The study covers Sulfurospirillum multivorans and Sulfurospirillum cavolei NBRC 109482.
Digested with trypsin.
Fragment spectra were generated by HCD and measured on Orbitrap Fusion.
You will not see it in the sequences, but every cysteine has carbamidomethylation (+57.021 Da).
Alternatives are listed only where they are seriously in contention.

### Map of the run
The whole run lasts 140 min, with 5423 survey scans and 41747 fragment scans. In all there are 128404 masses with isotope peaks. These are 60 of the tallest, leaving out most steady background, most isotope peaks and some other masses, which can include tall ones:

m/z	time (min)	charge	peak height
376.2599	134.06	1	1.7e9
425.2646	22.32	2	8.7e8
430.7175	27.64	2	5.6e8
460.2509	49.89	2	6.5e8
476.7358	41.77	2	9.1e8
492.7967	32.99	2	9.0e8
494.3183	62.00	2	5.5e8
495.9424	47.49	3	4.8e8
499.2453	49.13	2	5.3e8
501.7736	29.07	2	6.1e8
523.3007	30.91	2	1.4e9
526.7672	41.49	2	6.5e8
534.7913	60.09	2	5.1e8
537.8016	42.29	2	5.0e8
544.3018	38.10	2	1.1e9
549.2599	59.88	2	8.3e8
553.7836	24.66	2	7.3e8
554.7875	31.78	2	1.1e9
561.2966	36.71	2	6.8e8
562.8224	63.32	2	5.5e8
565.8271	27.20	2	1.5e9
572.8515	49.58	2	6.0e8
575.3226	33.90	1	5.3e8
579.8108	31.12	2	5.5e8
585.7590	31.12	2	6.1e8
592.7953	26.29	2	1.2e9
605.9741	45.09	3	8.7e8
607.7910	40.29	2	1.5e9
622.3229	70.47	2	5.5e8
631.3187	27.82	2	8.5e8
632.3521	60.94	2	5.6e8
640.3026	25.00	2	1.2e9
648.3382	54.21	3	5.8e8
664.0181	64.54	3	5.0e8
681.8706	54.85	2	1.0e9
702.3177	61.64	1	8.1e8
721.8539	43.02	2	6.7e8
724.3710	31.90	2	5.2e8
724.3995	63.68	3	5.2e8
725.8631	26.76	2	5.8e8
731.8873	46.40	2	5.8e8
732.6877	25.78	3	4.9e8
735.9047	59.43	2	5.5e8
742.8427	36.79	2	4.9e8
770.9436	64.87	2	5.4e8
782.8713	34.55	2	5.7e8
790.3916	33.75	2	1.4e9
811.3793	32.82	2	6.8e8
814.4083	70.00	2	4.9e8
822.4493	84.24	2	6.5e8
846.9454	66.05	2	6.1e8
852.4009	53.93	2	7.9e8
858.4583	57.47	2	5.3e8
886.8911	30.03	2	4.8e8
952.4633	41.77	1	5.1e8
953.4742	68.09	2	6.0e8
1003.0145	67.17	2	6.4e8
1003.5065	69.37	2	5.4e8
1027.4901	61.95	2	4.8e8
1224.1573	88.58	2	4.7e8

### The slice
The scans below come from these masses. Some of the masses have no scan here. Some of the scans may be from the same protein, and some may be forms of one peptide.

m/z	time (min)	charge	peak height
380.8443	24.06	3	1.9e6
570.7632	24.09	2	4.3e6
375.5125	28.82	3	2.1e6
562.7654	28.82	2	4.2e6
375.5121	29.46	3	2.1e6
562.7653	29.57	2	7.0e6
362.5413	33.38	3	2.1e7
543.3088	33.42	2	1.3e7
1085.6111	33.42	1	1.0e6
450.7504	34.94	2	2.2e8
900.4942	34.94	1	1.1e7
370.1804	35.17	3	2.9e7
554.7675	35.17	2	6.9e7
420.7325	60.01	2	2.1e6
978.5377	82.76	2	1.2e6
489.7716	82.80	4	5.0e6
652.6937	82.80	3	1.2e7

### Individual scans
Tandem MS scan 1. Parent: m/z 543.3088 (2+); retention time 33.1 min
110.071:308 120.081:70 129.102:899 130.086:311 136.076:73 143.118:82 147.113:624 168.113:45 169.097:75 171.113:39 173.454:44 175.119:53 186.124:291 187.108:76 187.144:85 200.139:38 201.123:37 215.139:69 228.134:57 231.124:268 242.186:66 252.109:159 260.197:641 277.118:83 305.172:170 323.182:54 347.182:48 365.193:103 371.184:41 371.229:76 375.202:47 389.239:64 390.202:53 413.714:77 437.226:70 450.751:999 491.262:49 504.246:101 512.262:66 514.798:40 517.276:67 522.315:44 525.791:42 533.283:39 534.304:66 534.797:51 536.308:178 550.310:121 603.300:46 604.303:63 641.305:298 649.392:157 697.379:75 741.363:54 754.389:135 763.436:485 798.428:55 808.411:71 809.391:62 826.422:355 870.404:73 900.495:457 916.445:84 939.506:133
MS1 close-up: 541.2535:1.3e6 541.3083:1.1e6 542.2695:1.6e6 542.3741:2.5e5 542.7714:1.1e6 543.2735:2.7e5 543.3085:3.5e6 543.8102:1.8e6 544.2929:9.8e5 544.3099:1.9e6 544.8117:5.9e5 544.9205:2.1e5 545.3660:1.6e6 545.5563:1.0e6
Fragment annotation: H immonium (110.071) | F immonium (120.081) | y1-H2O (129.102) | y1-NH3 (130.086) | y1 (147.113) | b2-H2O (168.113) | b2-NH3 (169.097) | b2 (186.124) | internal NI-CO (200.139) | internal NI (228.134) | y2-H2O (242.186) | internal HN (252.109) | y2 (260.197) | internal FE (277.118) | b3-H2O (305.172) | b3 (323.182) | internal HNI (365.193) | y3-H2O (371.229) | internal NIF (375.202) | y3 (389.239) | internal IFE (390.202) | b7++ (413.714) | b4 (437.226) | y7++ (450.751) | internal NIFE (504.246) | internal HNIF (512.262) | y8++ (514.798) | a5 (522.315) | b5-NH3 (533.283) | precursor-H2O++ (534.304) | precursor-NH3++ (534.797) | y4 (536.308) | b5 (550.310) | y5 (649.392) | b6 (697.379) | y6 (763.436) | a7 (798.428) | b7-H2O (808.411) | b7-NH3 (809.391) | b7 (826.422) | y7 (900.495) | b8 (939.506)
Sequences that fit:
#1 GKHNIFEIK, 99%
Source protein: Fumarate reductase flavoprotein subunit (frdA, A0AA86AJI6)

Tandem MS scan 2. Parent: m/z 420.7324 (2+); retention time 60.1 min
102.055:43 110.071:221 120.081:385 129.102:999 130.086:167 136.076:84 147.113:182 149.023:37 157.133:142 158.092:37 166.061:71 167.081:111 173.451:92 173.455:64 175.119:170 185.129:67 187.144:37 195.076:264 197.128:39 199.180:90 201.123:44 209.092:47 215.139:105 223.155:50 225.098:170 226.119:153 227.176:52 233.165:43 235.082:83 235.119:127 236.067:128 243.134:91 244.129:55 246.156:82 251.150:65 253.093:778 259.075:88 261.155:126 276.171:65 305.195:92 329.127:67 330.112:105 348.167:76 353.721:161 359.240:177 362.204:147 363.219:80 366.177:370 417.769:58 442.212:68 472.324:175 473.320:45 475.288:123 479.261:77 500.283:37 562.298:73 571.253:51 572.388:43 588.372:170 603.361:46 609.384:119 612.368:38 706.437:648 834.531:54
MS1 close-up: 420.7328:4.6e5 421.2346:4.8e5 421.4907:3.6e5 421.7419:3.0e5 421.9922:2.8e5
Fragment annotation: H immonium (110.071) | y1-H2O (129.102) | y1-NH3 (130.086) | y1 (147.113) | a2 (225.098) | b2-H2O (235.082) | y2-NH3 (244.129) | b2 (253.093) | y2 (261.155) | b3-H2O (348.167) | y3 (362.204) | y6++ (363.219) | b3 (366.177) | y4 (475.288) | b4 (479.261) | b5-H2O (562.298) | y5 (588.372)
Sequences that fit:
#1 DHLLTNK, 99%
Source protein: Fumarate reductase flavoprotein subunit (frdA, A0AA86AJI6)

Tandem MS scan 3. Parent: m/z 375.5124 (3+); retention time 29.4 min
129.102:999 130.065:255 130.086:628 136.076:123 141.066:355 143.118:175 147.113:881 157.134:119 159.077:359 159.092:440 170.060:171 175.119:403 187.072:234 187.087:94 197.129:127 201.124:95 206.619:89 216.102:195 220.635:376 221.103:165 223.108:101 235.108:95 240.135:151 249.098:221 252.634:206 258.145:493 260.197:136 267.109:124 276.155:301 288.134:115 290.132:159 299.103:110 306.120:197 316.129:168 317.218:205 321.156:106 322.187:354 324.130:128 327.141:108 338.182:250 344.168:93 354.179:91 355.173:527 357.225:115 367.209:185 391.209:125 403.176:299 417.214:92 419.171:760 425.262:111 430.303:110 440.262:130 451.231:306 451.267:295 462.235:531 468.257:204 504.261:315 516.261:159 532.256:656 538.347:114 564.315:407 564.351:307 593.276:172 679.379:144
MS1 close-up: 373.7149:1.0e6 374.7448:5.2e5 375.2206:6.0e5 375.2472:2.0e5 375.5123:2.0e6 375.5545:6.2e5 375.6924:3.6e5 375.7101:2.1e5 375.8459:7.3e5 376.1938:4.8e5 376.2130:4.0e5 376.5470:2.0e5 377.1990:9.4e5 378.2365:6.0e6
Fragment annotation: y1-H2O (129.102) | y1-NH3 (130.086) | y1 (147.113) | W immonium (159.092) | y3-NH3++ (223.108) | y2-H2O (258.145) | y2 (276.155) | y4-H2O++ (288.134) | precursor-CH4SO+++ (354.179) | b3-CH4SO (355.173) | b3 (419.171) | y3 (462.235) | b4-CH4SO (468.257) | a4 (504.261) | internal RDIM (516.261) | b4 (532.256) | y4 (593.276)
Sequences that fit:
#1 M[+15.9949]RDIMWEK, 98%
Source protein: Fumarate reductase flavoprotein subunit (frdA, A0AA86AJI6)

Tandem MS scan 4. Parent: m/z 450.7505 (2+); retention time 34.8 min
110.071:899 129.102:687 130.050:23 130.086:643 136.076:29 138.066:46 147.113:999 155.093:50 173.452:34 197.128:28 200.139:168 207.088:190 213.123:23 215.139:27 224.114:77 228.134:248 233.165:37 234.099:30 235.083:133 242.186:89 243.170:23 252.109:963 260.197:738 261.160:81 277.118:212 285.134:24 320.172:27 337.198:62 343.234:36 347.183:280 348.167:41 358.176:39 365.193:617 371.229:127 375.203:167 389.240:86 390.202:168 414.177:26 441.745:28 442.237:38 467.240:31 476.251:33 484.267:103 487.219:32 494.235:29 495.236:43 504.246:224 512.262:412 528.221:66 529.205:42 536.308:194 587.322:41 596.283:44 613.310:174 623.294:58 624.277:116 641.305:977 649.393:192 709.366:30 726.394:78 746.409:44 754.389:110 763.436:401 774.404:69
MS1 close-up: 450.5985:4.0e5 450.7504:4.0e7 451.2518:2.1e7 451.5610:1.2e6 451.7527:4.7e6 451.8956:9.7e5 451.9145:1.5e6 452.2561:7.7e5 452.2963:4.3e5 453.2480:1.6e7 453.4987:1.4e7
Compared with scan 1, this peptide measures about 185.12 Da lighter. Shared peaks include scan 1's y1, y2, y3, y4, y5 and y6. Shifted by that mass: that scan's b4 to 252.109 (b2 here), b5 to 365.193 (b3 here), b6 to 512.262 (b4 here), b7 to 641.305 (b5 here), b8 to 754.389 (b6 here).
Fragment annotation: H immonium (110.071) | y1-H2O (129.102) | y1-NH3 (130.086) | y1 (147.113) | internal NI-CO (200.139) | a2 (224.114) | internal NI (228.134) | internal IF-CO (233.165) | b2-H2O (234.099) | b2-NH3 (235.083) | y2-H2O (242.186) | y2-NH3 (243.170) | b2 (252.109) | y2 (260.197) | internal IF (261.160) | internal FE (277.118) | a3 (337.198) | b3-H2O (347.183) | b3-NH3 (348.167) | b3 (365.193) | y3-H2O (371.229) | internal NIF (375.203) | y3 (389.240) | internal IFE (390.202) | precursor-H2O++ (441.745) | precursor-NH3++ (442.237) | a4 (484.267) | b4-NH3 (495.236) | internal NIFE (504.246) | b4 (512.262) | y4 (536.308) | a5 (613.310) | b5-H2O (623.294) | b5-NH3 (624.277) | b5 (641.305) | y5 (649.393) | a6 (726.394) | y6-NH3 (746.409) | b6 (754.389) | y6 (763.436)
Sequences that fit:
#1 HNIFEIK, 99%
Source protein: Fumarate reductase flavoprotein subunit (frdA, A0AA86AJI6)

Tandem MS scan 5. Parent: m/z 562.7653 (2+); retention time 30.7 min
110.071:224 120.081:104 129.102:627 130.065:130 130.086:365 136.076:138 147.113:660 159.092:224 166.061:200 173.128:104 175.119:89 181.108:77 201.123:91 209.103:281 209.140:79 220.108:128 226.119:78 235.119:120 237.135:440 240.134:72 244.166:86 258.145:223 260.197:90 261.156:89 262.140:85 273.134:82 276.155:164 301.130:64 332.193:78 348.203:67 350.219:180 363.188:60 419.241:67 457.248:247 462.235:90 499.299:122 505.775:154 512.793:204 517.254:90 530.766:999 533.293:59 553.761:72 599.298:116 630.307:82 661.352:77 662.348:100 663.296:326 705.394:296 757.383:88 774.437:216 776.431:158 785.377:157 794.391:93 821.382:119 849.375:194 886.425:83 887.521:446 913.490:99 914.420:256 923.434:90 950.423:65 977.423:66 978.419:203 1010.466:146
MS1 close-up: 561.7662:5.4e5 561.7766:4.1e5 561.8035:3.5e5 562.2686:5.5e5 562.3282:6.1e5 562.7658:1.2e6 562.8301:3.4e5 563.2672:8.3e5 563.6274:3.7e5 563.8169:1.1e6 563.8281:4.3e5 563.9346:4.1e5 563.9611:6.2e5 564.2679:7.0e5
Same neutral mass as scan 3, in a different charge state. Shared peaks include that scan's y1, y2 and y3.
Fragment annotation: y1-H2O (129.102) | y1-NH3 (130.086) | y1 (147.113) | W immonium (159.092) | y2-H2O (258.145) | y2 (276.155) | y3 (462.235) | precursor-CH4SO++ (530.766) | precursor-H2O++ (553.761) | b5-CH4SO (599.298) | b5 (663.296) | b6-CH4SO (785.377) | y6 (821.382) | b6 (849.375) | b7-CH4SO (914.420) | a7 (950.423) | b7 (978.419)
Sequences that fit:
#1 M[+15.9949]RDIMWEK, 90%
#2 MRDIM[+15.9949]WEK, 10%
Source protein: Fumarate reductase flavoprotein subunit (frdA, A0AA86AJI6)
Another precursor seems to contribute: LPHAPYIANK, charge 2, m/z 562.32; its peaks: y2 (261.156) | y3 (332.193) | b3 (348.203) | b4 (419.241) | y6 (705.394) | y7 (776.431) | y8 (913.490)

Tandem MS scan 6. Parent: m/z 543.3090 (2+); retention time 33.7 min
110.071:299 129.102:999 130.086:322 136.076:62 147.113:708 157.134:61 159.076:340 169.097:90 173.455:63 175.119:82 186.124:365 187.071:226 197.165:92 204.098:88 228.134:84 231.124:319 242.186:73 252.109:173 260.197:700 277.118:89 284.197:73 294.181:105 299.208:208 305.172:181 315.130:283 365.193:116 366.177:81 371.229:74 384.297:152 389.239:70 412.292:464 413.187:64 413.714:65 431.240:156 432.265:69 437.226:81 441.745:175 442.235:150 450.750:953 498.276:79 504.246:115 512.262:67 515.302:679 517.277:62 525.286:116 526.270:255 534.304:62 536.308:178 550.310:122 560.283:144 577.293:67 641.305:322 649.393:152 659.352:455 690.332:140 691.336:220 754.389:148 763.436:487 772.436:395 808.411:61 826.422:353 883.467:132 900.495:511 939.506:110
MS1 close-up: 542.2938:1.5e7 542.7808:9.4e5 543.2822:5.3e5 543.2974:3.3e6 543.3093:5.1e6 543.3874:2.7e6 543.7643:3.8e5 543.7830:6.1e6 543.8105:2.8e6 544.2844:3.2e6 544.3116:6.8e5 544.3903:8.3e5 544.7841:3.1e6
Same precursor as scan 1. Shared peaks include scan 1's y1, y2, y3, y4, y5, y6, y7 and y7++.
Fragment annotation: H immonium (110.071) | y1-H2O (129.102) | y1-NH3 (130.086) | y1 (147.113) | b2-NH3 (169.097) | b2 (186.124) | internal NI (228.134) | y2-H2O (242.186) | internal HN (252.109) | y2 (260.197) | internal FE (277.118) | b3-H2O (305.172) | internal HNI (365.193) | y3-H2O (371.229) | y3 (389.239) | b7++ (413.714) | b4 (437.226) | y7-H2O++ (441.745) | y7-NH3++ (442.235) | y7++ (450.750) | internal NIFE (504.246) | internal HNIF (512.262) | precursor-H2O++ (534.304) | y4 (536.308) | b5 (550.310) | y5 (649.393) | y6 (763.436) | b7-H2O (808.411) | b7 (826.422) | y7-NH3 (883.467) | y7 (900.495) | b8 (939.506)
Sequences that fit:
#1 GKHNIFEIK, 99%
Source protein: Fumarate reductase flavoprotein subunit (frdA, A0AA86AJI6)

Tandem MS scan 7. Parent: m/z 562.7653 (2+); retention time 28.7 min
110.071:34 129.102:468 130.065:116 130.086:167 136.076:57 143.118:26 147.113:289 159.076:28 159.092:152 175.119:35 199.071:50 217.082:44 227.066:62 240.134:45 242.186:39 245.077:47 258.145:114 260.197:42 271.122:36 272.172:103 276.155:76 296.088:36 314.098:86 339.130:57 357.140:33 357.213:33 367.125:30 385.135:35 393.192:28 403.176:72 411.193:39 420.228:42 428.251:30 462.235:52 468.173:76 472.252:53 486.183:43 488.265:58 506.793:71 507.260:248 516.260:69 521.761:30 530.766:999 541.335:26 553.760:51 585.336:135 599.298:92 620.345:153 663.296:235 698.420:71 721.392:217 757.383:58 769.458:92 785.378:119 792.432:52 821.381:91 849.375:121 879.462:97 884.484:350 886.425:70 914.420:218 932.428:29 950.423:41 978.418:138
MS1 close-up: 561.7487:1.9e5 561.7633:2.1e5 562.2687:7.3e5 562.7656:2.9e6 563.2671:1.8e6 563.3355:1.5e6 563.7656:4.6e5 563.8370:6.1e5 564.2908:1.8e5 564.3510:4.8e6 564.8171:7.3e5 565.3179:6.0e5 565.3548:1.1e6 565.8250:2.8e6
Same precursor as scan 5, but 2 min earlier. A modification may sit on another residue here, which would move the fragments between the two sites. Recurring here: scan 5's b5, b6, b7, y1, y2 and y3.
Fragment annotation: y1-H2O (129.102) | y1-NH3 (130.086) | y1 (147.113) | W immonium (159.092) | y2-H2O (258.145) | b2-NH3 (271.122) | y2 (276.155) | b3 (403.176) | y3 (462.235) | a4 (488.265) | b4 (516.260) | precursor-CH4SO++ (530.766) | precursor-H2O++ (553.760) | b5-CH4SO (599.298) | b5 (663.296) | b6-CH4SO (785.378) | a6 (821.381) | b6 (849.375) | b7-CH4SO (914.420) | a7 (950.423) | b7 (978.418)
Sequences that fit:
#1 MRDIM[+15.9949]WEK, 99%
Source protein: Fumarate reductase flavoprotein subunit (frdA, A0AA86AJI6)

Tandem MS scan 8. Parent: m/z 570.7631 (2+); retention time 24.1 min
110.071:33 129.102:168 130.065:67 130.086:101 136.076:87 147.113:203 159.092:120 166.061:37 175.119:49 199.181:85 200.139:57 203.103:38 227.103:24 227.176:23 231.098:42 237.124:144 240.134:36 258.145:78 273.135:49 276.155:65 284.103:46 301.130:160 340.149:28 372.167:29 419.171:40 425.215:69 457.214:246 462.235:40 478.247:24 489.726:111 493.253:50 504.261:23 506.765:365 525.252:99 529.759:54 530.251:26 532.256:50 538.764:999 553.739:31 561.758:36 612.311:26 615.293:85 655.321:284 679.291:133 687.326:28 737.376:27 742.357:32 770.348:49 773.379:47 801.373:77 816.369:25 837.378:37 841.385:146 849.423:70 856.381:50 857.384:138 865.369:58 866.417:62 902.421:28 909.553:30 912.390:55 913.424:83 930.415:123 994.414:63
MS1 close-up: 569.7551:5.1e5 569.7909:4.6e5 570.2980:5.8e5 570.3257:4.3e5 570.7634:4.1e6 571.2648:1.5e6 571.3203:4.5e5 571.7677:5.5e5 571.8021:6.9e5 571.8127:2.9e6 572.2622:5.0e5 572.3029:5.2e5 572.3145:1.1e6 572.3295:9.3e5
Compared with scan 5, this peptide measures about 16.00 Da heavier. The peaks in common include scan 5's y1, y2 and y3. Shifted by that mass: scan 5's b5 to 679.291, b6 to 865.369, b7 to 994.414, y6 to 837.378.
Fragment annotation: y1-H2O (129.102) | y1-NH3 (130.086) | y1 (147.113) | W immonium (159.092) | y2-H2O (258.145) | y2 (276.155) | b5++ (340.149) | b3 (419.171) | y3 (462.235) | a4 (504.261) | b4 (532.256) | precursor-CH4SO++ (538.764) | precursor-H2O++ (561.758) | b5-CH4SO (615.293) | b5 (679.291) | y6-CH4SO (773.379) | b6-CH4SO (801.373) | y6 (837.378) | b6 (865.369) | b7-CH4SO (930.415) | b7 (994.414)
Sequences that fit:
#1 M[+15.9949]RDIM[+15.9949]WEK, 99%
Source protein: Fumarate reductase flavoprotein subunit (frdA, A0AA86AJI6)

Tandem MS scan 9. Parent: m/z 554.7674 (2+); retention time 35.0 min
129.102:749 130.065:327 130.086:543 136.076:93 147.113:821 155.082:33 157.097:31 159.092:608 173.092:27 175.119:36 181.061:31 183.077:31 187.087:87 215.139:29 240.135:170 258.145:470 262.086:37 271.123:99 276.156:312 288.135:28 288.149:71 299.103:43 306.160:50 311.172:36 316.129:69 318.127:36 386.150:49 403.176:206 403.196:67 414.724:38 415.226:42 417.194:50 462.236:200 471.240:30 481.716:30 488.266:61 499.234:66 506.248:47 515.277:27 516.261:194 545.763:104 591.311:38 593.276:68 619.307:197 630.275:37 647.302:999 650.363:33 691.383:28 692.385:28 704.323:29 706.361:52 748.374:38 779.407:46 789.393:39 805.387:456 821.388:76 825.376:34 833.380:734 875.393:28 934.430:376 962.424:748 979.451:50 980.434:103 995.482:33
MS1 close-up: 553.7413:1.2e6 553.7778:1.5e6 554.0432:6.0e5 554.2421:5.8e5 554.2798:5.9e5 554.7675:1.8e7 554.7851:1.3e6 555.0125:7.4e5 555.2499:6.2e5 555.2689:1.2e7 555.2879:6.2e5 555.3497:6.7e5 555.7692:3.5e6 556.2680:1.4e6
Relative to scan 3, the neutral mass is about 16.00 Da lighter. Shared peaks include that scan's y1, y2, y3 and y4. Moved by the same mass: that scan's b3 to 403.176, b4 to 516.261.
Fragment annotation: y1-H2O (129.102) | y1-NH3 (130.086) | y1 (147.113) | W immonium (159.092) | y2-H2O (258.145) | b2-NH3 (271.123) | y2 (276.156) | y4-H2O++ (288.135) | b2 (288.149) | internal WE (316.129) | internal MW (318.127) | b3-NH3 (386.150) | b3 (403.176) | b6++ (417.194) | y3 (462.236) | b7++ (481.716) | a4 (488.266) | b4-NH3 (499.234) | b4 (516.261) | precursor-H2O++ (545.763) | y4 (593.276) | a5 (619.307) | b5-NH3 (630.275) | b5 (647.302) | y5 (706.361) | a6 (805.387) | y6 (821.388) | b6 (833.380) | a7 (934.430) | b7 (962.424)
Sequences that fit:
#1 MRDIMWEK, 99%
Source protein: Fumarate reductase flavoprotein subunit (frdA, A0AA86AJI6)

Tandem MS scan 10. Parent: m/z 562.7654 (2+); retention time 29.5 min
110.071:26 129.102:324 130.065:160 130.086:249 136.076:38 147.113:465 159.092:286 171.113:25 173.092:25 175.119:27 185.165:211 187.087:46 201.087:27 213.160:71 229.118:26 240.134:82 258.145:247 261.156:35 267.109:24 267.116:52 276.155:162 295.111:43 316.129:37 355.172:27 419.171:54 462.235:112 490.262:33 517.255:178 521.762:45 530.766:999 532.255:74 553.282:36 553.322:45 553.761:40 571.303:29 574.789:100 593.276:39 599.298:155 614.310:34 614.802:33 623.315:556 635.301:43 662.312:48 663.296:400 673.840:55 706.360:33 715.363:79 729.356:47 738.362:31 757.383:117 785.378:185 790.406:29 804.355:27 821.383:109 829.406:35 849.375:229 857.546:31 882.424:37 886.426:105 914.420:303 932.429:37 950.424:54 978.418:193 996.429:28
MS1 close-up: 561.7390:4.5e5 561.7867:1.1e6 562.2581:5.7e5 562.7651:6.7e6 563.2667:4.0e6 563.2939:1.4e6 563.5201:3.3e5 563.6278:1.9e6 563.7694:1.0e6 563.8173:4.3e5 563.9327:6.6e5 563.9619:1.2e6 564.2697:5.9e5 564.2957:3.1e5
The same precursor as scan 5. Shared peaks include scan 5's b5, b6, b7, y1, y2, y3 and y6.
Fragment annotation: y1-H2O (129.102) | y1-NH3 (130.086) | y1 (147.113) | W immonium (159.092) | y2-H2O (258.145) | y2 (276.155) | b3-CH4SO (355.172) | b3 (419.171) | y3 (462.235) | precursor-CH4SO++ (530.766) | b4 (532.255) | precursor-H2O++ (553.761) | y4 (593.276) | b5-CH4SO (599.298) | a5 (635.301) | b5 (663.296) | y5 (706.360) | b6-CH4SO (785.378) | y6-NH3 (804.355) | y6 (821.383) | b6 (849.375) | b7-CH4SO (914.420) | a7 (950.424) | b7 (978.418)
Sequences that fit:
#1 M[+15.9949]RDIMWEK, 99%
Source protein: Fumarate reductase flavoprotein subunit (frdA, A0AA86AJI6)
Another precursor seems to contribute: IVETPPNFKGDTQGGK, charge 3, m/z 563.29; its peaks: b2 (213.160) | y3 (261.156) | y5 (490.262) | y7 (662.312) | y8 (790.406)

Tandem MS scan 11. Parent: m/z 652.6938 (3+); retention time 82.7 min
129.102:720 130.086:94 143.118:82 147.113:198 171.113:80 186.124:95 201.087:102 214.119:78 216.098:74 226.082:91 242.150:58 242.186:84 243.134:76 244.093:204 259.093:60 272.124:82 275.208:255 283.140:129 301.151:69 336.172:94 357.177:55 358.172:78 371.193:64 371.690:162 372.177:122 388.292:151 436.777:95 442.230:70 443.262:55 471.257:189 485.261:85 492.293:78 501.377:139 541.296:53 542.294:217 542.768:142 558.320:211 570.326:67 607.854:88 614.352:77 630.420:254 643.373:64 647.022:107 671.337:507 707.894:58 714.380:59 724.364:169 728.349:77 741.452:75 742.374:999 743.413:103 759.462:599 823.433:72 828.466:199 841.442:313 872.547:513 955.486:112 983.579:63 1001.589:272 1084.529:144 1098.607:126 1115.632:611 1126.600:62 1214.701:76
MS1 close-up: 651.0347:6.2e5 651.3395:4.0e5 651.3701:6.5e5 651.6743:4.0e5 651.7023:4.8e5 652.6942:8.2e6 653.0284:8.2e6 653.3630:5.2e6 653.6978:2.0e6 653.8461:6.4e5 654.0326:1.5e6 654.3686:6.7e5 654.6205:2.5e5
Fragment annotation: y1-H2O (129.102) | y1-NH3 (130.086) | internal GL-CO (143.118) | y1 (147.113) | internal GL (171.113) | internal GK (186.124) | internal AE (201.087) | internal VN (214.119) | internal NE-CO (216.098) | internal NE-H2O (226.082) | internal GLA (242.150) | internal LK (242.186) | internal EL (243.134) | internal NE (244.093) | internal EE (259.093) | internal AEA (272.124) | y2 (275.208) | b3-H2O (283.140) | b3 (301.151) | b7++ (336.172) | internal NEL (357.177) | b4 (358.172) | internal GLAE (371.193) | b8++ (371.690) | internal ELE (372.177) | y3 (388.292) | y7++ (436.777) | a5 (443.262) | b5 (471.257) | internal LEEL (485.261) | y8-H2O++ (492.293) | y4 (501.377) | b6 (542.294) | b11++ (542.768) | y9++ (558.320) | y10++ (607.854) | y17+++ (614.352) | y5 (630.420) | y11++ (643.373) | precursor-NH3+++ (647.022) | b7 (671.337) | y12++ (707.894) | a8 (714.380) | b8-H2O (724.364) | b14++ (728.349) | y6-H2O (741.452) | b8 (742.374) | y13++ (743.413) | y6 (759.462) | b9-H2O (823.433) | y15++ (828.466) | b9 (841.442) | y7 (872.547) | b10 (955.486) | y8-H2O (983.579) | y8 (1001.589) | b11 (1084.529) | y9-NH3 (1098.607) | y9 (1115.632) | y10 (1214.701)
Sequences that fit:
#1 DGKGLAEAVNELEELLKK, 99%
Source protein: Fumarate reductase flavoprotein subunit (frdA, A0AA86AJI6)

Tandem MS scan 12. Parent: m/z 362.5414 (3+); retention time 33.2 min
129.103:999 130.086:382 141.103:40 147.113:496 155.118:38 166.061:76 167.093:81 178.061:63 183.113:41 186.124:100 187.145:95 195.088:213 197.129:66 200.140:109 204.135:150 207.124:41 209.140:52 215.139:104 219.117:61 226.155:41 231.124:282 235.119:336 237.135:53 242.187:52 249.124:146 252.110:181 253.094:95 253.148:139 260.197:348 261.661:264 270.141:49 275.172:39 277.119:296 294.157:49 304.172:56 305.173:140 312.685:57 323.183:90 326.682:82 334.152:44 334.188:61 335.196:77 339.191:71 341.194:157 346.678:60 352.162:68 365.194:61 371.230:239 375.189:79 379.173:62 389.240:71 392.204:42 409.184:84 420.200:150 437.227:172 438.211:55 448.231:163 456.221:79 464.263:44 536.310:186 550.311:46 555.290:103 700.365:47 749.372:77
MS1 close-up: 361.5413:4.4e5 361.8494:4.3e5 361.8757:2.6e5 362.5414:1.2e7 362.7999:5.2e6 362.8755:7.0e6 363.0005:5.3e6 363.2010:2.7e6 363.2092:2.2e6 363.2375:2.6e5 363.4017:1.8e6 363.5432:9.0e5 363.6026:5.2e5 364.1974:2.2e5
The same neutral mass as scan 1, at another charge and at about the same time. Recurring here: that scan's b2, b3, b4, b5, y1, y2, y3 and y4.
Fragment annotation: y1-H2O (129.103) | y1-NH3 (130.086) | y1 (147.113) | b2 (186.124) | b4++ (219.117) | y2-H2O (242.187) | y2 (260.197) | b3-H2O (305.173) | b3 (323.183) | internal HNI (365.194) | y3-H2O (371.230) | y3 (389.240) | b4-NH3 (420.200) | b4 (437.227) | y4 (536.310) | b5 (550.311)
Sequences that fit:
#1 GKHNIFEIK, 99%
Source protein: Fumarate reductase flavoprotein subunit (frdA, A0AA86AJI6)
Another precursor seems to contribute: TKPHVNIGTIGHVDHGK, charge 5, m/z 362.80; its peaks: y2 (204.135) | y3 (341.194) | y4 (456.221) | b4 (464.263) | y5 (555.290) | y7 (749.372)

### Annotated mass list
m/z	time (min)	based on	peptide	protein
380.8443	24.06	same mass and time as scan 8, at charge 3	M[+15.9949]RDIM[+15.9949]WEK	frdA
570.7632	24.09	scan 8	M[+15.9949]RDIM[+15.9949]WEK	frdA
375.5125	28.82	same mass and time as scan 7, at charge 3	MRDIM[+15.9949]WEK	frdA
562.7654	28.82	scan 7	MRDIM[+15.9949]WEK	frdA
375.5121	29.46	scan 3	M[+15.9949]RDIMWEK	frdA
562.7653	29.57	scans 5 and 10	M[+15.9949]RDIMWEK	frdA
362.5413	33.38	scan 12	GKHNIFEIK	frdA
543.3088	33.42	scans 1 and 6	GKHNIFEIK	frdA
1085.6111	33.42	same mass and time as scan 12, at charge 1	GKHNIFEIK	frdA
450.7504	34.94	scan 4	HNIFEIK	frdA
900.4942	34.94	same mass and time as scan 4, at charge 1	HNIFEIK	frdA
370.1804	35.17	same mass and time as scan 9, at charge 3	MRDIMWEK	frdA
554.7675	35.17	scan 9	MRDIMWEK	frdA
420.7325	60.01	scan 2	DHLLTNK	frdA
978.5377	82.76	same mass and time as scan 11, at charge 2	DGKGLAEAVNELEELLKK	frdA
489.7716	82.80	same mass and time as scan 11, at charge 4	DGKGLAEAVNELEELLKK	frdA
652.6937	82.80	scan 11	DGKGLAEAVNELEELLKK	frdA

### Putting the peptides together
- Scans 1, 2, 3, 4, 5, 6, 7, 8, 9, 10, 11 and 12: 5 peptides of Fumarate reductase flavoprotein subunit (frdA, A0AA86AJI6). These scans cover residues 457-472, 475-482 and 488-505 of its 661 residues.